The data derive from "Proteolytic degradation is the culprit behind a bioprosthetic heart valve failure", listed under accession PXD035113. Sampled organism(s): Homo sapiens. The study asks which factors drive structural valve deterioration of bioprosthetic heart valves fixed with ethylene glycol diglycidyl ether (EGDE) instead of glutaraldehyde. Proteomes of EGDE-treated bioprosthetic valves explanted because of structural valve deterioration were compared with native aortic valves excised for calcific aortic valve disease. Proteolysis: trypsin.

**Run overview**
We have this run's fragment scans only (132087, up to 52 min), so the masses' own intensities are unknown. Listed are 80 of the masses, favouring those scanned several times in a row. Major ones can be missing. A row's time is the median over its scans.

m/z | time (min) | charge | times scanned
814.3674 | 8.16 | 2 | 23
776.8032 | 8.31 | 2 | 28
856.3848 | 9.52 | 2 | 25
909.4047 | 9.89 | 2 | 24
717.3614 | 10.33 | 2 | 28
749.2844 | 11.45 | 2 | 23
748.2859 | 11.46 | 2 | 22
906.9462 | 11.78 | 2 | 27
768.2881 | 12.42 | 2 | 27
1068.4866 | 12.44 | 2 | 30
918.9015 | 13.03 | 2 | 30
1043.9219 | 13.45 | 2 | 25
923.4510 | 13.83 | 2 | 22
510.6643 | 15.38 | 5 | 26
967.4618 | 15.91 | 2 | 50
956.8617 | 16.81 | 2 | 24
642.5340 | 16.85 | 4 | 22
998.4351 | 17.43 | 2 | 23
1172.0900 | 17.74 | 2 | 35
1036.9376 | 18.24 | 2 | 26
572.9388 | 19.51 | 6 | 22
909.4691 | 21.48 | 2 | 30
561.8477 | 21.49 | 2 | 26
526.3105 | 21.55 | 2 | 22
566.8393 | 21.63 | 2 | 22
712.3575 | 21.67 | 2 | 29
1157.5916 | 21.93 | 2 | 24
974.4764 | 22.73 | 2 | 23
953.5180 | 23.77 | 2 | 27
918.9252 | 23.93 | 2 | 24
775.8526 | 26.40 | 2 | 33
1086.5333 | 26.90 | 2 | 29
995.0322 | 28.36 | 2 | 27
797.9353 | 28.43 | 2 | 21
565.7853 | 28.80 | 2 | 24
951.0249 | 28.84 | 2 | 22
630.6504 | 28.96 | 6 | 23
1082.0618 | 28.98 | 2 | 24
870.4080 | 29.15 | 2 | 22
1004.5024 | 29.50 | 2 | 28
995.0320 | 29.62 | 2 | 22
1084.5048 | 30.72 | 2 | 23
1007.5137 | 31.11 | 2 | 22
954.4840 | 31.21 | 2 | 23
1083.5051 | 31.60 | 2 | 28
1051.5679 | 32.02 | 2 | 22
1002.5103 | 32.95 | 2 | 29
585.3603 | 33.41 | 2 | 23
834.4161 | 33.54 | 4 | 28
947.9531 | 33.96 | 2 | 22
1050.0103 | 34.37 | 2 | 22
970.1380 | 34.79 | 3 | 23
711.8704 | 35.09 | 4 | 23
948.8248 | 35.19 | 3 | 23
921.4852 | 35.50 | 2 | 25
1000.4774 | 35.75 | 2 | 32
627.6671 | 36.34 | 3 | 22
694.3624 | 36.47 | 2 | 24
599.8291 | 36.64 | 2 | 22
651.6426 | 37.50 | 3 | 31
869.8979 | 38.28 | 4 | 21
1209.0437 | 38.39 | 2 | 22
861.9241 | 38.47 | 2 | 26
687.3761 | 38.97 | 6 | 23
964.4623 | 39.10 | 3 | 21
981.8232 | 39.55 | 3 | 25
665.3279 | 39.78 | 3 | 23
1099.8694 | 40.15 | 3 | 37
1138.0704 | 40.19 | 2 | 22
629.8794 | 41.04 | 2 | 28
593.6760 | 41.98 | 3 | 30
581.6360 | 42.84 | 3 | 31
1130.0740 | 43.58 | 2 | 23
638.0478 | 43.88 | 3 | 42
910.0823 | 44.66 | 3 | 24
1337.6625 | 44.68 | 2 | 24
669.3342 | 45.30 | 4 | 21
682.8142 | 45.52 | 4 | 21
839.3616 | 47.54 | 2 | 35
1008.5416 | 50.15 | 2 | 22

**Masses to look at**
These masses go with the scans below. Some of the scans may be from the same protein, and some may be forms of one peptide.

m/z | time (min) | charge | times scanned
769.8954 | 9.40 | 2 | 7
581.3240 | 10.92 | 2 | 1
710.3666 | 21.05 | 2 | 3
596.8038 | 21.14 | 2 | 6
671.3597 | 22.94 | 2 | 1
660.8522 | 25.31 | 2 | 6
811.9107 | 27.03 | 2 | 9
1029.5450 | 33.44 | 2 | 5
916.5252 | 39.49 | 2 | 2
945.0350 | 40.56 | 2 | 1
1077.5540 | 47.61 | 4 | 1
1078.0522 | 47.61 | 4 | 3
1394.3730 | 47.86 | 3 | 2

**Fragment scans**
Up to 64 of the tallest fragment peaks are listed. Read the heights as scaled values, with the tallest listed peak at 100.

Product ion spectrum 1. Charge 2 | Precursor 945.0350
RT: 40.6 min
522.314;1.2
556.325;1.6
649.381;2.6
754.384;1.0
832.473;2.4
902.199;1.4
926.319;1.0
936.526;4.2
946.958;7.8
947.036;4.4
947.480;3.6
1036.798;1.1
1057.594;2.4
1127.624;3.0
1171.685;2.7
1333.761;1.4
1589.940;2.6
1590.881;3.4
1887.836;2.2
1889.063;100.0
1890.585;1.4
Candidate: K(cam)LWAYLTINQLLAER [speculative] / (cam)-KLWAYLTINQLLAER [speculative]
The fragments leave the site open.
From: Inter-alpha-trypsin inhibitor heavy chain H2 (ITIH2, P19823), if the peptide is right
Peak assignments under the best match:
522.314;1.2 <?>
556.325;1.6 <b4+>
649.381;2.6 <?>
754.384;1.0 <?>
832.473;2.4 <b6+>
902.199;1.4 <?>
926.319;1.0 <?>
936.526;4.2 <precursor-NH3++>
946.958;7.8 <?>
947.036;4.4 <?>
947.480;3.6 <?>
1036.798;1.1 <?>
1057.594;2.4 <y9+>
1127.624;3.0 <?>
1171.685;2.7 <?>
1333.761;1.4 <y11+>
1589.940;2.6 <?>
1590.881;3.4 <y13+>
1887.836;2.2 <?>
1889.063;100.0 <precursor+>
1890.585;1.4 <?>

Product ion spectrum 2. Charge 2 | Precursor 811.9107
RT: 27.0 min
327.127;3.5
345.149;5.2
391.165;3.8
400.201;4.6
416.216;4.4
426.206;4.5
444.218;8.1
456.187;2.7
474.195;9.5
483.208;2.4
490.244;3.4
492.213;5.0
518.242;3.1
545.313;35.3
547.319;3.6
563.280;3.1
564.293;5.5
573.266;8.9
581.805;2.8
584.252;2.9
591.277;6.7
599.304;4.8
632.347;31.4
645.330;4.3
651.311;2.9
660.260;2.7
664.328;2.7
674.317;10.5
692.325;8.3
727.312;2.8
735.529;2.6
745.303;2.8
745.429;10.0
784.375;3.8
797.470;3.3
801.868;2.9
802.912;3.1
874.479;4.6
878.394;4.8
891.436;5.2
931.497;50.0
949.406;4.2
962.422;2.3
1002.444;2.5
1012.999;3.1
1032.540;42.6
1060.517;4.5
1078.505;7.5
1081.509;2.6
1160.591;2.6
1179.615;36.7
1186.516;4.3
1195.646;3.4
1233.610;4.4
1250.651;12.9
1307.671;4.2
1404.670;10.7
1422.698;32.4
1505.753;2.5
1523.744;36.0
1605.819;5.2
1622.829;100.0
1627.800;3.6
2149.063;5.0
Candidate: VTN(deam)GAFTGEISPGMIK [firm]
From: Triosephosphate isomerase (TPI1, P60174)
Peak assignments:
327.127;3.5 <?>
345.149;5.2 <?>
391.165;3.8 <internal-N(deam)GAF>
400.201;4.6 <?>
416.216;4.4 <?>
426.206;4.5 <b5-H2O+>
444.218;8.1 <?>
456.187;2.7 <?>
474.195;9.5 <?>
483.208;2.4 <?>
490.244;3.4 <?>
492.213;5.0 <?>
518.242;3.1 <?>
545.313;35.3 <y5+>
547.319;3.6 <?>
563.280;3.1 <a6+>
564.293;5.5 <?>
573.266;8.9 <b6-H2O+>
581.805;2.8 <y11-NH3++>
584.252;2.9 <?>
591.277;6.7 <b6+>
599.304;4.8 <?>
632.347;31.4 <y6+>
645.330;4.3 <y13-H2O++>
651.311;2.9 <?>
660.260;2.7 <?>
664.328;2.7 <a7+>
674.317;10.5 <b7-H2O+>
692.325;8.3 <b7+>
727.312;2.8 <?>
735.529;2.6 <?>
745.303;2.8 <?>
745.429;10.0 <y7+>
784.375;3.8 <?>
797.470;3.3 <?>
801.868;2.9 <?>
802.912;3.1 <precursor-H2O++>
874.479;4.6 <y8+>
878.394;4.8 <b9+>
891.436;5.2 <?>
931.497;50.0 <y9+>
949.406;4.2 <?>
962.422;2.3 <?>
1002.444;2.5 <?>
1012.999;3.1 <?>
1032.540;42.6 <y10+>
1060.517;4.5 <?>
1078.505;7.5 <b11+>
1081.509;2.6 <?>
1160.591;2.6 <?>
1179.615;36.7 <y11+>
1186.516;4.3 <?>
1195.646;3.4 <?>
1233.610;4.4 <y12-NH3+>
1250.651;12.9 <y12+>
1307.671;4.2 <y13+>
1404.670;10.7 <y14-H2O+>
1422.698;32.4 <y14+>
1505.753;2.5 <y15-H2O+>
1523.744;36.0 <y15+>
1605.819;5.2 <?>
1622.829;100.0 <?>
1627.800;3.6 <?>
2149.063;5.0 <?>

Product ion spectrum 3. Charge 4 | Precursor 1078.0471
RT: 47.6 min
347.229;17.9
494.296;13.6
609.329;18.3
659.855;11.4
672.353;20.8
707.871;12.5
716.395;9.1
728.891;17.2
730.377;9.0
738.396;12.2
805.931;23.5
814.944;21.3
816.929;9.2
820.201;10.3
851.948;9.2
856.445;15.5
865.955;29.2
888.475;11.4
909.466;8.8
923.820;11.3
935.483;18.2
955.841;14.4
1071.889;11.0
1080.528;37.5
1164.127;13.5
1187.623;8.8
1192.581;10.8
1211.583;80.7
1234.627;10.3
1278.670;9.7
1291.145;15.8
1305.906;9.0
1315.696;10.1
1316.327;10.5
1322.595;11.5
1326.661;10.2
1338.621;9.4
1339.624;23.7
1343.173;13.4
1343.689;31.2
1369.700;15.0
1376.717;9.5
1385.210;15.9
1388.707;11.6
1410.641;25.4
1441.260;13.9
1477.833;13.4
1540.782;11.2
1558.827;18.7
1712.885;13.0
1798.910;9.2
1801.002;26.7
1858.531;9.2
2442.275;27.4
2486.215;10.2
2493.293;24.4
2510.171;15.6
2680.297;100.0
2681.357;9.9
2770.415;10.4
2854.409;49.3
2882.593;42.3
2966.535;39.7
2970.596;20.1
Candidate: FDPAKLDQIESVITATSANTQLVLETLAQMDDLQDFLSK [good]
From: Inter-alpha-trypsin inhibitor heavy chain H2 (ITIH2, P19823)
Peak assignments:
347.229;17.9 <y3+>
494.296;13.6 <y4+>
609.329;18.3 <y5+>
659.855;11.4 <?>
672.353;20.8 <b12++>
707.871;12.5 <?>
716.395;9.1 <?>
728.891;17.2 <b13++>
730.377;9.0 <?>
738.396;12.2 <?>
805.931;23.5 <b15-H2O++>
814.944;21.3 <b15++>
816.929;9.2 <?>
820.201;10.3 <?>
851.948;9.2 <?>
856.445;15.5 <b16-H2O++>
865.955;29.2 <?>
888.475;11.4 <?>
909.466;8.8 <?>
923.820;11.3 <?>
935.483;18.2 <b18-H2O++>
955.841;14.4 <?>
1071.889;11.0 <?>
1080.528;37.5 <y9+>
1164.127;13.5 <?>
1187.623;8.8 <?>
1192.581;10.8 <?>
1211.583;80.7 <y10+>
1234.627;10.3 <?>
1278.670;9.7 <b24++>
1291.145;15.8 <?>
1305.906;9.0 <?>
1315.696;10.1 <a12+>
1316.327;10.5 <?>
1322.595;11.5 <y11-NH3+>
1326.661;10.2 <b12-NH3+>
1338.621;9.4 <?>
1339.624;23.7 <y11+>
1343.173;13.4 <?>
1343.689;31.2 <b12+>
1369.700;15.0 <?>
1376.717;9.5 <y25++>
1385.210;15.9 <b26-NH3++>
1388.707;11.6 <?>
1410.641;25.4 <y12+>
1441.260;13.9 <b27-H2O++>
1477.833;13.4 <?>
1540.782;11.2 <b14-NH3+>
1558.827;18.7 <?>
1712.885;13.0 <b16-NH3+>
1798.910;9.2 <b17-H2O+>
1801.002;26.7 <?>
1858.531;9.2 <?>
2442.275;27.4 <?>
2486.215;10.2 <?>
2493.293;24.4 <y22+>
2510.171;15.6 <?>
2680.297;100.0 <?>
2681.357;9.9 <y24+>
2770.415;10.4 <?>
2854.409;49.3 <?>
2882.593;42.3 <?>
2966.535;39.7 <y27+>
2970.596;20.1 <b28+>

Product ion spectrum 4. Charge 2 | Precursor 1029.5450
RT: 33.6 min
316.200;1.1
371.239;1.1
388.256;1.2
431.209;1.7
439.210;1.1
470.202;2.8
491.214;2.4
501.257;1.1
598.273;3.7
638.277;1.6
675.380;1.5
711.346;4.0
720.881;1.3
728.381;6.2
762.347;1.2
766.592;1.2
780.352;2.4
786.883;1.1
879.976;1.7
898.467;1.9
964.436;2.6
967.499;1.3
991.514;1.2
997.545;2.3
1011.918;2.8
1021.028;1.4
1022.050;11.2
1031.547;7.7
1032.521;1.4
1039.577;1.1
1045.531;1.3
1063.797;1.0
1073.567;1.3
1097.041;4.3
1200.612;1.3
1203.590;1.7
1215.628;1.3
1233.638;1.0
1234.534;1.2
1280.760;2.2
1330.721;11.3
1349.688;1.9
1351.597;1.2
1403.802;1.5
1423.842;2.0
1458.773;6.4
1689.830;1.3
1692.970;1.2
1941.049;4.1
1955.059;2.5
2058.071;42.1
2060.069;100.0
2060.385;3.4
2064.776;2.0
Candidate: VAMANIQPQM(ox)LVAGATSIAR [tentative]
From: Vinculin (VCL, P18206), if the peptide is right
Peak assignments:
316.200;1.1 <?>
371.239;1.1 <?>
388.256;1.2 <?>
431.209;1.7 <?>
439.210;1.1 <?>
470.202;2.8 <b5-NH3+>
491.214;2.4 <?>
501.257;1.1 <?>
598.273;3.7 <?>
638.277;1.6 <?>
675.380;1.5 <y7+>
711.346;4.0 <b7-NH3+>
720.881;1.3 <y14-H2O++>
728.381;6.2 <b7+>
762.347;1.2 <?>
766.592;1.2 <?>
780.352;2.4 <?>
786.883;1.1 <?>
879.976;1.7 <?>
898.467;1.9 <?>
964.436;2.6 <?>
967.499;1.3 <?>
991.514;1.2 <?>
997.545;2.3 <precursor-CH4SO++>
1011.918;2.8 <?>
1021.028;1.4 <precursor-NH3++>
1022.050;11.2 <?>
1031.547;7.7 <?>
1032.521;1.4 <?>
1039.577;1.1 <?>
1045.531;1.3 <?>
1063.797;1.0 <?>
1073.567;1.3 <?>
1097.041;4.3 <?>
1200.612;1.3 <?>
1203.590;1.7 <?>
1215.628;1.3 <?>
1233.638;1.0 <?>
1234.534;1.2 <?>
1280.760;2.2 <?>
1330.721;11.3 <y13+>
1349.688;1.9 <?>
1351.597;1.2 <?>
1403.802;1.5 <?>
1423.842;2.0 <?>
1458.773;6.4 <y14+>
1689.830;1.3 <?>
1692.970;1.2 <?>
1941.049;4.1 <?>
1955.059;2.5 <?>
2058.071;42.1 <?>
2060.069;100.0 <?>
2060.385;3.4 <?>
2064.776;2.0 <?>

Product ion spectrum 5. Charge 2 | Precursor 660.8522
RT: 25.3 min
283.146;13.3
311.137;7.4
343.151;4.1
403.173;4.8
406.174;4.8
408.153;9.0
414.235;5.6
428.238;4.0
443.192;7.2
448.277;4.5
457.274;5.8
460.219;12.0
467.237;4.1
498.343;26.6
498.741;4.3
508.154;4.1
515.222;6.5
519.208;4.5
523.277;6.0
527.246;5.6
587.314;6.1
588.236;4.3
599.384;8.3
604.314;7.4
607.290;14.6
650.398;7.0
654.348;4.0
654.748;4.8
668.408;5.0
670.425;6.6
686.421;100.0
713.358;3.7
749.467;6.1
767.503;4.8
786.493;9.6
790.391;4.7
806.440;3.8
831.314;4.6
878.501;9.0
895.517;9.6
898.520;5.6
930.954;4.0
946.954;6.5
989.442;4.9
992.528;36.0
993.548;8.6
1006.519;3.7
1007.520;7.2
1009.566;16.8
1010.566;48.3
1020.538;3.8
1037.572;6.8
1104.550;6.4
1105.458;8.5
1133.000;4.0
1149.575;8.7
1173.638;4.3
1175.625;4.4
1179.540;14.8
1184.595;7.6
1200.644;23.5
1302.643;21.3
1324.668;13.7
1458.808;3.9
Candidate: FYN(-nh3)QVSTPLLR [fair] / FYNQ(-nh3)VSTPLLR [speculative]
The fragments leave the site open.
From: Inter-alpha-trypsin inhibitor heavy chain H2 (ITIH2, P19823), if the peptide is right
Peak assignments under the best match:
283.146;13.3 <a2+>
311.137;7.4 <b2+>
343.151;4.1 <?>
403.173;4.8 <?>
406.174;4.8 <?>
408.153;9.0 <b3+>
414.235;5.6 <?>
428.238;4.0 <?>
443.192;7.2 <?>
448.277;4.5 <?>
457.274;5.8 <y8++>
460.219;12.0 <?>
467.237;4.1 <?>
498.343;26.6 <y4+>
498.741;4.3 <?>
508.154;4.1 <?>
515.222;6.5 <?>
519.208;4.5 <?>
523.277;6.0 <?>
527.246;5.6 <?>
587.314;6.1 <y10++>
588.236;4.3 <?>
599.384;8.3 <y5+>
604.314;7.4 <?>
607.290;14.6 <?>
650.398;7.0 <?>
654.348;4.0 <?>
654.748;4.8 <?>
668.408;5.0 <y6-H2O+>
670.425;6.6 <?>
686.421;100.0 <y6+>
713.358;3.7 <?>
749.467;6.1 <?>
767.503;4.8 <?>
786.493;9.6 <?>
790.391;4.7 <?>
806.440;3.8 <?>
831.314;4.6 <?>
878.501;9.0 <?>
895.517;9.6 <?>
898.520;5.6 <?>
930.954;4.0 <?>
946.954;6.5 <?>
989.442;4.9 <?>
992.528;36.0 <?>
993.548;8.6 <?>
1006.519;3.7 <?>
1007.520;7.2 <?>
1009.566;16.8 <?>
1010.566;48.3 <y9+>
1020.538;3.8 <?>
1037.572;6.8 <?>
1104.550;6.4 <?>
1105.458;8.5 <?>
1133.000;4.0 <?>
1149.575;8.7 <?>
1173.638;4.3 <?>
1175.625;4.4 <?>
1179.540;14.8 <?>
1184.595;7.6 <?>
1200.644;23.5 <?>
1302.643;21.3 <?>
1324.668;13.7 <?>
1458.808;3.9 <?>

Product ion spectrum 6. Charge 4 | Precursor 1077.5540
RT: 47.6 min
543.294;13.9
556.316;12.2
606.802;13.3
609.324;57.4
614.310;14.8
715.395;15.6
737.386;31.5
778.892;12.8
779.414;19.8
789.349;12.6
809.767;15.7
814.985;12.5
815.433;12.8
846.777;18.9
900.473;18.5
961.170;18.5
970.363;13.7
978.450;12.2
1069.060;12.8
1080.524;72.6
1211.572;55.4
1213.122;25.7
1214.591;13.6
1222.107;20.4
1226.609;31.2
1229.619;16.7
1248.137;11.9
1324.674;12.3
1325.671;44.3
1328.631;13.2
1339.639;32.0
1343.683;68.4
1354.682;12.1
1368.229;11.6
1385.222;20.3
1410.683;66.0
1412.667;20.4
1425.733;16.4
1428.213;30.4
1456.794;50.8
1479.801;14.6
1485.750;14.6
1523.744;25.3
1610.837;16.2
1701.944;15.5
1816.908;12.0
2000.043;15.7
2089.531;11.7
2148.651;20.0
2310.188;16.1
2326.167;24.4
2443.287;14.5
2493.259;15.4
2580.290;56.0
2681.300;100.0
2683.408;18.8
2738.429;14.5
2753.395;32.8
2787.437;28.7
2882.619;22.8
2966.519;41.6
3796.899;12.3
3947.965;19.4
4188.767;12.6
Candidate: FDPAKLDQIESVITATSANT(-h2o)QLVLETLAQM(ox)DDLQDFLSK [speculative] / FDPAKLDQIESVITAT(-h2o)SANTQLVLETLAQM(ox)DDLQDFLSK [speculative] / FDPAKLDQIESVITATS(-h2o)ANTQLVLETLAQM(ox)DDLQDFLSK [speculative]
The fragments leave the site open.
From: Inter-alpha-trypsin inhibitor heavy chain H2 (ITIH2, P19823), if the peptide is right
Peak assignments under the best match:
543.294;13.9 <?>
556.316;12.2 <?>
606.802;13.3 <?>
609.324;57.4 <y5+>
614.310;14.8 <b11-NH3++>
715.395;15.6 <?>
737.386;31.5 <y6+>
778.892;12.8 <?>
779.414;19.8 <b14++>
789.349;12.6 <?>
809.767;15.7 <?>
814.985;12.5 <?>
815.433;12.8 <?>
846.777;18.9 <?>
900.473;18.5 <b17-NH3++>
961.170;18.5 <?>
970.363;13.7 <?>
978.450;12.2 <?>
1069.060;12.8 <?>
1080.524;72.6 <y9+>
1211.572;55.4 <?>
1213.122;25.7 <b23++>
1214.591;13.6 <?>
1222.107;20.4 <?>
1226.609;31.2 <b11-H2O+>
1229.619;16.7 <?>
1248.137;11.9 <?>
1324.674;12.3 <?>
1325.671;44.3 <b12-H2O+>
1328.631;13.2 <?>
1339.639;32.0 <?>
1343.683;68.4 <b12+>
1354.682;12.1 <?>
1368.229;11.6 <?>
1385.222;20.3 <?>
1410.683;66.0 <?>
1412.667;20.4 <?>
1425.733;16.4 <?>
1428.213;30.4 <?>
1456.794;50.8 <b13+>
1479.801;14.6 <?>
1485.750;14.6 <?>
1523.744;25.3 <y28-NH3++>
1610.837;16.2 <b15-H2O+>
1701.944;15.5 <?>
1816.908;12.0 <b17+>
2000.043;15.7 <?>
2089.531;11.7 <?>
2148.651;20.0 <?>
2310.188;16.1 <?>
2326.167;24.4 <b22+>
2443.287;14.5 <?>
2493.259;15.4 <?>
2580.290;56.0 <?>
2681.300;100.0 <?>
2683.408;18.8 <?>
2738.429;14.5 <?>
2753.395;32.8 <?>
2787.437;28.7 <?>
2882.619;22.8 <?>
2966.519;41.6 <?>
3796.899;12.3 <b35-NH3+>
3947.965;19.4 <y36+>
4188.767;12.6 <?>

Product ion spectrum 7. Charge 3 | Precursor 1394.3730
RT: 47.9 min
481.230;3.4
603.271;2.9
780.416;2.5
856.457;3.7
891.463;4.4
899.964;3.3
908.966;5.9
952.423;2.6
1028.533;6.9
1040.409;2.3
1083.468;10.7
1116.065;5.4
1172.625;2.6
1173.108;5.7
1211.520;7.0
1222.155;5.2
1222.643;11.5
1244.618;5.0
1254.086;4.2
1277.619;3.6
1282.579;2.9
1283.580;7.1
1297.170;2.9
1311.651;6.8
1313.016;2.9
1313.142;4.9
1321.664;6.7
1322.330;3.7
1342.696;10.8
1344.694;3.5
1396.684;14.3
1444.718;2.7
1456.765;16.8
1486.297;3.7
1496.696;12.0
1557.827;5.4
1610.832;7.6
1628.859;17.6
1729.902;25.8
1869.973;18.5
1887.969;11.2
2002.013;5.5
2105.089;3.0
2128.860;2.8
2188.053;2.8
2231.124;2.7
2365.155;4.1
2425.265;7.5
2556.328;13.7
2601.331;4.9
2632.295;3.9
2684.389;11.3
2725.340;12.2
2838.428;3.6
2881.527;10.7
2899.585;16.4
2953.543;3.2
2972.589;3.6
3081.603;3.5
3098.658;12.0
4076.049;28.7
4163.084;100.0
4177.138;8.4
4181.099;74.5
Candidate: FDPAKLDQIESVITATSANTQLVLETLAQMDDLQDFLS [firm]
From: Inter-alpha-trypsin inhibitor heavy chain H2 (ITIH2, P19823)
Peak assignments:
481.230;3.4 <y4+>
603.271;2.9 <?>
780.416;2.5 <?>
856.457;3.7 <b16-H2O++>
891.463;4.4 <?>
899.964;3.3 <b17-H2O++>
908.966;5.9 <b17++>
952.423;2.6 <y8+>
1028.533;6.9 <b9+>
1040.409;2.3 <?>
1083.468;10.7 <y9+>
1116.065;5.4 <b21++>
1172.625;2.6 <b22++>
1173.108;5.7 <?>
1211.520;7.0 <y10+>
1222.155;5.2 <b23++>
1222.643;11.5 <?>
1244.618;5.0 <b11+>
1254.086;4.2 <?>
1277.619;3.6 <?>
1282.579;2.9 <y11+>
1283.580;7.1 <?>
1297.170;2.9 <?>
1311.651;6.8 <?>
1313.016;2.9 <?>
1313.142;4.9 <?>
1321.664;6.7 <?>
1322.330;3.7 <?>
1342.696;10.8 <?>
1344.694;3.5 <?>
1396.684;14.3 <?>
1444.718;2.7 <?>
1456.765;16.8 <b13+>
1486.297;3.7 <?>
1496.696;12.0 <y13+>
1557.827;5.4 <b14+>
1610.832;7.6 <b15-H2O+>
1628.859;17.6 <b15+>
1729.902;25.8 <b16+>
1869.973;18.5 <b18-H2O+>
1887.969;11.2 <b18+>
2002.013;5.5 <b19+>
2105.089;3.0 <?>
2128.860;2.8 <?>
2188.053;2.8 <?>
2231.124;2.7 <b21+>
2365.155;4.1 <y21+>
2425.265;7.5 <b23-H2O+>
2556.328;13.7 <b24+>
2601.331;4.9 <?>
2632.295;3.9 <?>
2684.389;11.3 <?>
2725.340;12.2 <y25+>
2838.428;3.6 <y26+>
2881.527;10.7 <b27-H2O+>
2899.585;16.4 <b27+>
2953.543;3.2 <b28-NH3+>
2972.589;3.6 <?>
3081.603;3.5 <b29-NH3+>
3098.658;12.0 <b29+>
4076.049;28.7 <b37+>
4163.084;100.0 <?>
4177.138;8.4 <?>
4181.099;74.5 <precursor+>

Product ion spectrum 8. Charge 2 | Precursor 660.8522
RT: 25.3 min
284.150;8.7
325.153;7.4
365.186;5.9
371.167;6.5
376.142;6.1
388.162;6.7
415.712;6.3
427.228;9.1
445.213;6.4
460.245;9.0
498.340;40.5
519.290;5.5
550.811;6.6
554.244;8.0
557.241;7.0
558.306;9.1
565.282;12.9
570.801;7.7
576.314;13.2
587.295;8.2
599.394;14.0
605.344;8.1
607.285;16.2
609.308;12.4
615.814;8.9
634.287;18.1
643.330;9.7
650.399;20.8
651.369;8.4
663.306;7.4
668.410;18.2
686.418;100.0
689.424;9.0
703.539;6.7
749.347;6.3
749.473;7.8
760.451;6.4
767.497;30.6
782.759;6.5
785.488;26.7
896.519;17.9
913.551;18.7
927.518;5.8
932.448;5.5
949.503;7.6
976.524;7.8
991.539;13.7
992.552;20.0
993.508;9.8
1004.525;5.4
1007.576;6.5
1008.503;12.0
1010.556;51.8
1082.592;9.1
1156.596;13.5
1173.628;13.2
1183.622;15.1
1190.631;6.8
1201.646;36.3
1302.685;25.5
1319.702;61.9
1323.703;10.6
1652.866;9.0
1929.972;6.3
Candidate: unidentified

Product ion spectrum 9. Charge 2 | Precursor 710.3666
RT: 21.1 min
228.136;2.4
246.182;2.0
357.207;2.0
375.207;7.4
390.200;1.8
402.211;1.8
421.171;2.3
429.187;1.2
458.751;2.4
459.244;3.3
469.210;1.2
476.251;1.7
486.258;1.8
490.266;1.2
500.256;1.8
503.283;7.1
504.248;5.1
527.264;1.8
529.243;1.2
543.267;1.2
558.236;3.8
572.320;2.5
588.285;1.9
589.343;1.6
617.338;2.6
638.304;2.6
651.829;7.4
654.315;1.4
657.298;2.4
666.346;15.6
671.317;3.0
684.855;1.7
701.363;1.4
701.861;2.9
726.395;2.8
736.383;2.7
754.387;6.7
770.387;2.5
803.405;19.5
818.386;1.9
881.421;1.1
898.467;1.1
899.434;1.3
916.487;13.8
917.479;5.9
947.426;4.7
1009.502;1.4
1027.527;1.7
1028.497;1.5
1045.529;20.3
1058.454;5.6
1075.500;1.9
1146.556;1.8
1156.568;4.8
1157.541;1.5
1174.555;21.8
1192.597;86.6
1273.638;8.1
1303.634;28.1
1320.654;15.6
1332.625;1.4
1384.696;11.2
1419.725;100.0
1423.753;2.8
Candidate: VQFELHYQEVK [firm]
From: Inter-alpha-trypsin inhibitor heavy chain H2 (ITIH2, P19823)
Peak assignments:
228.136;2.4 <b2+>
246.182;2.0 <y2+>
357.207;2.0 <y3-H2O+>
375.207;7.4 <b3+>
390.200;1.8 <?>
402.211;1.8 <y6++>
421.171;2.3 <internal-YQE>
429.187;1.2 <internal-HYQ>
458.751;2.4 <y7++>
459.244;3.3 <?>
469.210;1.2 <?>
476.251;1.7 <a4+>
486.258;1.8 <y4-NH3+>
490.266;1.2 <?>
500.256;1.8 <?>
503.283;7.1 <y4+>
504.248;5.1 <b4+>
527.264;1.8 <internal-FELH>
529.243;1.2 <?>
543.267;1.2 <?>
558.236;3.8 <internal-HYQE>
572.320;2.5 <?>
588.285;1.9 <y9-NH3++>
589.343;1.6 <?>
617.338;2.6 <b5+>
638.304;2.6 <?>
651.829;7.4 <y10-H2O++>
654.315;1.4 <?>
657.298;2.4 <?>
666.346;15.6 <y5+>
671.317;3.0 <?>
684.855;1.7 <?>
701.363;1.4 <precursor-H2O++>
701.861;2.9 <precursor-NH3++>
726.395;2.8 <a6+>
736.383;2.7 <b6-H2O+>
754.387;6.7 <b6+>
770.387;2.5 <?>
803.405;19.5 <y6+>
818.386;1.9 <?>
881.421;1.1 <?>
898.467;1.1 <y7-H2O+>
899.434;1.3 <b7-H2O+>
916.487;13.8 <y7+>
917.479;5.9 <?>
947.426;4.7 <?>
1009.502;1.4 <?>
1027.527;1.7 <y8-H2O+>
1028.497;1.5 <b8-NH3+>
1045.529;20.3 <b8+>
1058.454;5.6 <?>
1075.500;1.9 <?>
1146.556;1.8 <a9+>
1156.568;4.8 <?>
1157.541;1.5 <b9-NH3+>
1174.555;21.8 <b9+>
1192.597;86.6 <y9+>
1273.638;8.1 <b10+>
1303.634;28.1 <y10-NH3+>
1320.654;15.6 <y10+>
1332.625;1.4 <?>
1384.696;11.2 <?>
1419.725;100.0 <precursor+>
1423.753;2.8 <?>

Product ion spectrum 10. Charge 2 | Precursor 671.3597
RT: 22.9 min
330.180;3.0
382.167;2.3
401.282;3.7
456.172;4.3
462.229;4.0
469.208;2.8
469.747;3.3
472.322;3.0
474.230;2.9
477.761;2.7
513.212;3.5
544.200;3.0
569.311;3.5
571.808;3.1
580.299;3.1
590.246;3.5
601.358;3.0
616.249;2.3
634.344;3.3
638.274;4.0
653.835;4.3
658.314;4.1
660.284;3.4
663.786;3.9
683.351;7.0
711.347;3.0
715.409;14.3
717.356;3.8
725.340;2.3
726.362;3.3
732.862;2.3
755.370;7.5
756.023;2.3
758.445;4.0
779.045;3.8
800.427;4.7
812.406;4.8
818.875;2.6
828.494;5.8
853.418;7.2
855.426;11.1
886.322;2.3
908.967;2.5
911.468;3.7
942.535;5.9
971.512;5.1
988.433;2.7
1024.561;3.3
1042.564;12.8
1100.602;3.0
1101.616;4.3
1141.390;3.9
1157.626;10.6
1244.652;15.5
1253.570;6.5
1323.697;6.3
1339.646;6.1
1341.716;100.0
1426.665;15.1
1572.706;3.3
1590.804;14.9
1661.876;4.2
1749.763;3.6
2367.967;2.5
Candidate: PSGGTNINEALLR [firm]
From: Inter-alpha-trypsin inhibitor heavy chain H2 (ITIH2, P19823)
Peak assignments:
330.180;3.0 <?>
382.167;2.3 <b5-H2O+>
401.282;3.7 <y3+>
456.172;4.3 <?>
462.229;4.0 <?>
469.208;2.8 <?>
469.747;3.3 <?>
472.322;3.0 <y4+>
474.230;2.9 <?>
477.761;2.7 <?>
513.212;3.5 <?>
544.200;3.0 <?>
569.311;3.5 <?>
571.808;3.1 <?>
580.299;3.1 <?>
590.246;3.5 <?>
601.358;3.0 <y5+>
616.249;2.3 <?>
634.344;3.3 <?>
638.274;4.0 <?>
653.835;4.3 <?>
658.314;4.1 <?>
660.284;3.4 <?>
663.786;3.9 <?>
683.351;7.0 <?>
711.347;3.0 <?>
715.409;14.3 <y6+>
717.356;3.8 <?>
725.340;2.3 <?>
726.362;3.3 <?>
732.862;2.3 <?>
755.370;7.5 <?>
756.023;2.3 <?>
758.445;4.0 <?>
779.045;3.8 <?>
800.427;4.7 <?>
812.406;4.8 <?>
818.875;2.6 <?>
828.494;5.8 <y7+>
853.418;7.2 <?>
855.426;11.1 <?>
886.322;2.3 <?>
908.967;2.5 <?>
911.468;3.7 <?>
942.535;5.9 <y8+>
971.512;5.1 <?>
988.433;2.7 <?>
1024.561;3.3 <?>
1042.564;12.8 <?>
1100.602;3.0 <y10+>
1101.616;4.3 <?>
1141.390;3.9 <?>
1157.626;10.6 <y11+>
1244.652;15.5 <y12+>
1253.570;6.5 <?>
1323.697;6.3 <?>
1339.646;6.1 <?>
1341.716;100.0 <precursor+>
1426.665;15.1 <?>
1572.706;3.3 <?>
1590.804;14.9 <?>
1661.876;4.2 <?>
1749.763;3.6 <?>
2367.967;2.5 <?>

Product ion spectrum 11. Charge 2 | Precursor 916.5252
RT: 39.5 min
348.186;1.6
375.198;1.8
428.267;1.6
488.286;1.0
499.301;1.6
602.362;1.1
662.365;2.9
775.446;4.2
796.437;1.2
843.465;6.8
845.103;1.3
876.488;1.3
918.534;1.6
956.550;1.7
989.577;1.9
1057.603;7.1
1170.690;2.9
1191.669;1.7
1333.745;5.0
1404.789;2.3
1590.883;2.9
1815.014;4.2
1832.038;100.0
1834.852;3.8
Candidate: KLWAYLTINQLLAER [firm]
From: Inter-alpha-trypsin inhibitor heavy chain H2 (ITIH2, P19823)
Peak assignments:
348.186;1.6 <?>
375.198;1.8 <y3+>
428.267;1.6 <b3+>
488.286;1.0 <y4+>
499.301;1.6 <b4+>
602.362;1.1 <?>
662.365;2.9 <b5+>
775.446;4.2 <b6+>
796.437;1.2 <?>
843.465;6.8 <y7+>
845.103;1.3 <?>
876.488;1.3 <b7+>
918.534;1.6 <?>
956.550;1.7 <y8+>
989.577;1.9 <b8+>
1057.603;7.1 <y9+>
1170.690;2.9 <y10+>
1191.669;1.7 <?>
1333.745;5.0 <y11+>
1404.789;2.3 <y12+>
1590.883;2.9 <y13+>
1815.014;4.2 <?>
1832.038;100.0 <precursor+>
1834.852;3.8 <?>

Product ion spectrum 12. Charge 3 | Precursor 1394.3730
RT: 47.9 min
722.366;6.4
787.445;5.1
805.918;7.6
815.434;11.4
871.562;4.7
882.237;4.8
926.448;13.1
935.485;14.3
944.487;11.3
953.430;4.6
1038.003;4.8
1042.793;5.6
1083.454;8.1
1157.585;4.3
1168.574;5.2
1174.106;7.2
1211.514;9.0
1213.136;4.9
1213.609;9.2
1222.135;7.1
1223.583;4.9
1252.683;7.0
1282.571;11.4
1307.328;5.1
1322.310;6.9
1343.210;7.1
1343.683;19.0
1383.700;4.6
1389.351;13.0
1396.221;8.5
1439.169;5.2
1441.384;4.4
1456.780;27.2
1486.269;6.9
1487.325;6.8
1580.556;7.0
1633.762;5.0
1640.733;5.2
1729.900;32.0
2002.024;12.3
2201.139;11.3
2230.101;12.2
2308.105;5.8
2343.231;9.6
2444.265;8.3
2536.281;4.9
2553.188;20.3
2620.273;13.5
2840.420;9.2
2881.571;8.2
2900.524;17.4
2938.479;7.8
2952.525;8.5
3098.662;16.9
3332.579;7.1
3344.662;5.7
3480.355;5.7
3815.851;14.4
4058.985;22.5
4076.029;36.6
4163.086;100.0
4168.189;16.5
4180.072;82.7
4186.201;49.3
Same precursor as scan 7 and at about the same time. The peaks in common include that scan's b16+, b19+, b23++, b29+, b37+, y9+, y10+ and y11+.
Candidate: FDPAKLDQIESVITATSANTQLVLETLAQMDDLQDFLS [good]
From: Inter-alpha-trypsin inhibitor heavy chain H2 (ITIH2, P19823)
Peak assignments:
722.366;6.4 <y6+>
787.445;5.1 <?>
805.918;7.6 <b15-H2O++>
815.434;11.4 <?>
871.562;4.7 <?>
882.237;4.8 <?>
926.448;13.1 <?>
935.485;14.3 <b18-H2O++>
944.487;11.3 <b18++>
953.430;4.6 <?>
1038.003;4.8 <?>
1042.793;5.6 <?>
1083.454;8.1 <y9+>
1157.585;4.3 <b10+>
1168.574;5.2 <?>
1174.106;7.2 <?>
1211.514;9.0 <y10+>
1213.136;4.9 <b23-H2O++>
1213.609;9.2 <b23-NH3++>
1222.135;7.1 <b23++>
1223.583;4.9 <?>
1252.683;7.0 <?>
1282.571;11.4 <y11+>
1307.328;5.1 <?>
1322.310;6.9 <?>
1343.210;7.1 <b25++>
1343.683;19.0 <b12+>
1383.700;4.6 <?>
1389.351;13.0 <?>
1396.221;8.5 <?>
1439.169;5.2 <?>
1441.384;4.4 <?>
1456.780;27.2 <b13+>
1486.269;6.9 <?>
1487.325;6.8 <?>
1580.556;7.0 <?>
1633.762;5.0 <?>
1640.733;5.2 <?>
1729.900;32.0 <b16+>
2002.024;12.3 <b19+>
2201.139;11.3 <?>
2230.101;12.2 <?>
2308.105;5.8 <?>
2343.231;9.6 <?>
2444.265;8.3 <?>
2536.281;4.9 <?>
2553.188;20.3 <y23+>
2620.273;13.5 <?>
2840.420;9.2 <?>
2881.571;8.2 <b27-H2O+>
2900.524;17.4 <?>
2938.479;7.8 <?>
2952.525;8.5 <b28-H2O+>
3098.662;16.9 <b29+>
3332.579;7.1 <?>
3344.662;5.7 <b31+>
3480.355;5.7 <?>
3815.851;14.4 <b35+>
4058.985;22.5 <b37-NH3+>
4076.029;36.6 <b37+>
4163.086;100.0 <?>
4168.189;16.5 <?>
4180.072;82.7 <?>
4186.201;49.3 <?>

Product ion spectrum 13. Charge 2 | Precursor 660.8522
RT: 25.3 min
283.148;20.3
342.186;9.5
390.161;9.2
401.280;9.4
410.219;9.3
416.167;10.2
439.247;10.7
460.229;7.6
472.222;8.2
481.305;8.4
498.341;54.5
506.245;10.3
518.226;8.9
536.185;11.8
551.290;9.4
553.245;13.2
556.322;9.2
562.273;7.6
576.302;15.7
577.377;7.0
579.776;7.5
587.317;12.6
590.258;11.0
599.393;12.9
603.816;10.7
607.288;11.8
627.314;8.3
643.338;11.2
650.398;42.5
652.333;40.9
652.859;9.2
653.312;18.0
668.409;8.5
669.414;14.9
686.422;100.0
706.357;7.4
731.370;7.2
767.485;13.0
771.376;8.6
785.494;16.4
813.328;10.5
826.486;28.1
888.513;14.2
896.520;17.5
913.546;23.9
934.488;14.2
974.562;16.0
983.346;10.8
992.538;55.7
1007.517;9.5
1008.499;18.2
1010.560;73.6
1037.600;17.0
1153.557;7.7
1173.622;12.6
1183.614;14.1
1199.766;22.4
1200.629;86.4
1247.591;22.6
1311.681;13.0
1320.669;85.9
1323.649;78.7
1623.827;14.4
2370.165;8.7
Candidate: FYN(-nh3)QVSTPLLR [fair]
From: Inter-alpha-trypsin inhibitor heavy chain H2 (ITIH2, P19823), if the peptide is right
Peak assignments:
283.148;20.3 <a2+>
342.186;9.5 <?>
390.161;9.2 <?>
401.280;9.4 <y3+>
410.219;9.3 <?>
416.167;10.2 <?>
439.247;10.7 <?>
460.229;7.6 <?>
472.222;8.2 <?>
481.305;8.4 <y4-NH3+>
498.341;54.5 <y4+>
506.245;10.3 <?>
518.226;8.9 <?>
536.185;11.8 <?>
551.290;9.4 <?>
553.245;13.2 <?>
556.322;9.2 <?>
562.273;7.6 <?>
576.302;15.7 <?>
577.377;7.0 <?>
579.776;7.5 <?>
587.317;12.6 <y10++>
590.258;11.0 <?>
599.393;12.9 <y5+>
603.816;10.7 <?>
607.288;11.8 <?>
627.314;8.3 <?>
643.338;11.2 <?>
650.398;42.5 <?>
652.333;40.9 <precursor-NH3++>
652.859;9.2 <?>
653.312;18.0 <?>
668.409;8.5 <y6-H2O+>
669.414;14.9 <?>
686.422;100.0 <y6+>
706.357;7.4 <?>
731.370;7.2 <?>
767.485;13.0 <y7-H2O+>
771.376;8.6 <?>
785.494;16.4 <y7+>
813.328;10.5 <?>
826.486;28.1 <?>
888.513;14.2 <?>
896.520;17.5 <y8-NH3+>
913.546;23.9 <y8+>
934.488;14.2 <?>
974.562;16.0 <?>
983.346;10.8 <?>
992.538;55.7 <y9-H2O+>
1007.517;9.5 <?>
1008.499;18.2 <?>
1010.560;73.6 <y9+>
1037.600;17.0 <?>
1153.557;7.7 <?>
1173.622;12.6 <y10+>
1183.614;14.1 <?>
1199.766;22.4 <?>
1200.629;86.4 <?>
1247.591;22.6 <?>
1311.681;13.0 <?>
1320.669;85.9 <?>
1323.649;78.7 <?>
1623.827;14.4 <?>
2370.165;8.7 <?>

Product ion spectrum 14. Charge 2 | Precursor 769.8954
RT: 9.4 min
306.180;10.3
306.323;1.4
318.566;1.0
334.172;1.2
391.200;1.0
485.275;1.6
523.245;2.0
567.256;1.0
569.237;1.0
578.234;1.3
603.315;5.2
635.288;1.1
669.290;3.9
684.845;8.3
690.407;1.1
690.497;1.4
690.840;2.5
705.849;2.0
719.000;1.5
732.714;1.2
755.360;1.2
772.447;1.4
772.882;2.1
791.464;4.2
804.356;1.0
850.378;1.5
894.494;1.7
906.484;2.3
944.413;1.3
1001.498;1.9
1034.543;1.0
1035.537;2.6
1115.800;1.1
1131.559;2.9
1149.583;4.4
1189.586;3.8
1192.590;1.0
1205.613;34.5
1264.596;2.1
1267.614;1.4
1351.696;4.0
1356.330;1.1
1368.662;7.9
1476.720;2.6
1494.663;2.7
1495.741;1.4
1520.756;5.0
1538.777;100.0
Candidate: (cam)-IYGNQDTSSQLKK [good]
From: Inter-alpha-trypsin inhibitor heavy chain H2 (ITIH2, P19823)
Peak assignments:
306.180;10.3 <a2+>
306.323;1.4 <?>
318.566;1.0 <?>
334.172;1.2 <b2+>
391.200;1.0 <b3+>
485.275;1.6 <?>
523.245;2.0 <?>
567.256;1.0 <?>
569.237;1.0 <?>
578.234;1.3 <?>
603.315;5.2 <y11++>
635.288;1.1 <?>
669.290;3.9 <?>
684.845;8.3 <y12++>
690.407;1.1 <y6+>
690.497;1.4 <?>
690.840;2.5 <?>
705.849;2.0 <?>
719.000;1.5 <?>
732.714;1.2 <?>
755.360;1.2 <?>
772.447;1.4 <?>
772.882;2.1 <?>
791.464;4.2 <y7+>
804.356;1.0 <?>
850.378;1.5 <?>
894.494;1.7 <?>
906.484;2.3 <y8+>
944.413;1.3 <?>
1001.498;1.9 <?>
1034.543;1.0 <y9+>
1035.537;2.6 <?>
1115.800;1.1 <?>
1131.559;2.9 <y10-NH3+>
1149.583;4.4 <?>
1189.586;3.8 <?>
1192.590;1.0 <?>
1205.613;34.5 <y11+>
1264.596;2.1 <b11+>
1267.614;1.4 <?>
1351.696;4.0 <?>
1356.330;1.1 <?>
1368.662;7.9 <y12+>
1476.720;2.6 <?>
1494.663;2.7 <?>
1495.741;1.4 <?>
1520.756;5.0 <?>
1538.777;100.0 <precursor+>

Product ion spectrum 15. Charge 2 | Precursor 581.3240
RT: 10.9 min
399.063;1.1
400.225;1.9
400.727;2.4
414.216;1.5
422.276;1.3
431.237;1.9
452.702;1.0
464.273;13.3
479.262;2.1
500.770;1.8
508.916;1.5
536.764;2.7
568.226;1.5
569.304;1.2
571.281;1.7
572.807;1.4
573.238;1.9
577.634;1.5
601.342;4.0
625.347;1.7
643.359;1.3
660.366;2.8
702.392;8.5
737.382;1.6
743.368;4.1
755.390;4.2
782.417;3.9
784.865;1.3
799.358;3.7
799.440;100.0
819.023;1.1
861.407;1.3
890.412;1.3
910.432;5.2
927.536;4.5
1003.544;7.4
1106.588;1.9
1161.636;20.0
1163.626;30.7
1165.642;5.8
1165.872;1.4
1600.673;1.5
Candidate: SFKPTVAQQR [firm]
From: Inter-alpha-trypsin inhibitor heavy chain H2 (ITIH2, P19823)
Peak assignments:
399.063;1.1 <?>
400.225;1.9 <y7++>
400.727;2.4 <?>
414.216;1.5 <?>
422.276;1.3 <?>
431.237;1.9 <y3+>
452.702;1.0 <?>
464.273;13.3 <y8++>
479.262;2.1 <?>
500.770;1.8 <?>
508.916;1.5 <?>
536.764;2.7 <?>
568.226;1.5 <?>
569.304;1.2 <?>
571.281;1.7 <?>
572.807;1.4 <precursor-NH3++>
573.238;1.9 <?>
577.634;1.5 <?>
601.342;4.0 <y5+>
625.347;1.7 <?>
643.359;1.3 <?>
660.366;2.8 <b6+>
702.392;8.5 <y6+>
737.382;1.6 <?>
743.368;4.1 <?>
755.390;4.2 <?>
782.417;3.9 <y7-NH3+>
784.865;1.3 <?>
799.358;3.7 <?>
799.440;100.0 <y7+>
819.023;1.1 <?>
861.407;1.3 <?>
890.412;1.3 <?>
910.432;5.2 <?>
927.536;4.5 <y8+>
1003.544;7.4 <?>
1106.588;1.9 <?>
1161.636;20.0 <precursor+>
1163.626;30.7 <?>
1165.642;5.8 <?>
1165.872;1.4 <?>
1600.673;1.5 <?>

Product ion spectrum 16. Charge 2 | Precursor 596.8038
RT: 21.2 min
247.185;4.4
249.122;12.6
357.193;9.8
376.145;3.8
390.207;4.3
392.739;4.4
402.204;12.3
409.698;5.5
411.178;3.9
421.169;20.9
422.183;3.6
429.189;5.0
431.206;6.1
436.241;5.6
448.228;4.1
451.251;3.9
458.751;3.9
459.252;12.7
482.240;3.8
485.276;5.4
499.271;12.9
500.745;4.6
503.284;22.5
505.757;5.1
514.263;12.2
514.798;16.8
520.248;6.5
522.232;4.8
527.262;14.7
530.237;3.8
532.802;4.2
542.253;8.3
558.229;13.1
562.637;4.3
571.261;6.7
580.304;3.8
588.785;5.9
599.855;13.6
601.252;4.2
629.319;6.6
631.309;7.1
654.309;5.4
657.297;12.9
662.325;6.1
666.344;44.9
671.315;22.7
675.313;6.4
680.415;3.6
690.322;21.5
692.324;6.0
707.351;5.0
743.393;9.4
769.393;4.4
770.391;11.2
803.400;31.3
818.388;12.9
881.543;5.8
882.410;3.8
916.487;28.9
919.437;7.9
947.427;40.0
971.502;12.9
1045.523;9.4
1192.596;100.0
Compared with scan 9, the neutral mass is about 227.13 Da lighter. The peaks in common include scan 9's y4+, y5+, y6+, y6++, y7+ and y7++. Shifted by that mass: scan 9's b5+ to 390.207 (b3+ here), b6+ to 527.262 (b4+ here), b8+ to 818.388 (b6+ here), b9+ to 947.427 (b7+ here).
Candidate: FELHYQEVK [firm]
From: Inter-alpha-trypsin inhibitor heavy chain H2 (ITIH2, P19823)
Peak assignments:
247.185;4.4 <?>
249.122;12.6 <a2+>
357.193;9.8 <?>
376.145;3.8 <?>
390.207;4.3 <b3+>
392.739;4.4 <?>
402.204;12.3 <y6++>
409.698;5.5 <b6++>
411.178;3.9 <?>
421.169;20.9 <internal-YQE>
422.183;3.6 <?>
429.189;5.0 <internal-HYQ>
431.206;6.1 <?>
436.241;5.6 <?>
448.228;4.1 <?>
451.251;3.9 <?>
458.751;3.9 <y7++>
459.252;12.7 <?>
482.240;3.8 <?>
485.276;5.4 <y4-H2O+>
499.271;12.9 <?>
500.745;4.6 <?>
503.284;22.5 <y4+>
505.757;5.1 <?>
514.263;12.2 <y8-H2O++>
514.798;16.8 <?>
520.248;6.5 <?>
522.232;4.8 <?>
527.262;14.7 <b4+>
530.237;3.8 <?>
532.802;4.2 <?>
542.253;8.3 <?>
558.229;13.1 <internal-HYQE>
562.637;4.3 <?>
571.261;6.7 <?>
580.304;3.8 <?>
588.785;5.9 <?>
599.855;13.6 <?>
601.252;4.2 <?>
629.319;6.6 <?>
631.309;7.1 <?>
654.309;5.4 <?>
657.297;12.9 <?>
662.325;6.1 <?>
666.344;44.9 <y5+>
671.315;22.7 <?>
675.313;6.4 <?>
680.415;3.6 <?>
690.322;21.5 <b5+>
692.324;6.0 <?>
707.351;5.0 <?>
743.393;9.4 <?>
769.393;4.4 <?>
770.391;11.2 <?>
803.400;31.3 <y6+>
818.388;12.9 <b6+>
881.543;5.8 <?>
882.410;3.8 <?>
916.487;28.9 <y7+>
919.437;7.9 <a7+>
947.427;40.0 <b7+>
971.502;12.9 <?>
1045.523;9.4 <y8+>
1192.596;100.0 <precursor+>

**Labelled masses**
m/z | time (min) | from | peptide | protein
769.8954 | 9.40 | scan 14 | (cam)-IYGNQDTSSQLKK | ITIH2
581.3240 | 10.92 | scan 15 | SFKPTVAQQR | ITIH2
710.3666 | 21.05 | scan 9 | VQFELHYQEVK | ITIH2
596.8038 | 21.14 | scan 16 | FELHYQEVK | ITIH2
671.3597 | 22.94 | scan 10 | PSGGTNINEALLR | ITIH2
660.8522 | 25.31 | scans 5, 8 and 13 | FYN(-nh3)QVSTPLLR (uncertain) | ITIH2, if the peptide is right
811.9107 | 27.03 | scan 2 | VTN(deam)GAFTGEISPGMIK | TPI1
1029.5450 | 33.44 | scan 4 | VAMANIQPQM(ox)LVAGATSIAR (uncertain) | VCL, if the peptide is right
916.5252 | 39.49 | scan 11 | KLWAYLTINQLLAER | ITIH2
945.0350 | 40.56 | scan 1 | K(cam)LWAYLTINQLLAER (only a guess) | ITIH2, if the peptide is right
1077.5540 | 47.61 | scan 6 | FDPAKLDQIESVITATSANT(-h2o)QLVLETLAQM(ox)DDLQDFLSK (only a guess) | ITIH2, if the peptide is right
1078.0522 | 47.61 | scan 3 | FDPAKLDQIESVITATSANTQLVLETLAQMDDLQDFLSK | ITIH2
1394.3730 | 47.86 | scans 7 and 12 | FDPAKLDQIESVITATSANTQLVLETLAQMDDLQDFLS | ITIH2

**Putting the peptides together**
- Scans 3, 7, 9, 10, 11, 12, 14, 15 and 16: 8 peptides of Inter-alpha-trypsin inhibitor heavy chain H2 (ITIH2, P19823). These scans cover residues 177-187, 250-259, 382-394, 476-488, 533-571 and 582-596 of its 946 residues. Scans 1, 5, 6 and 13 may belong here too.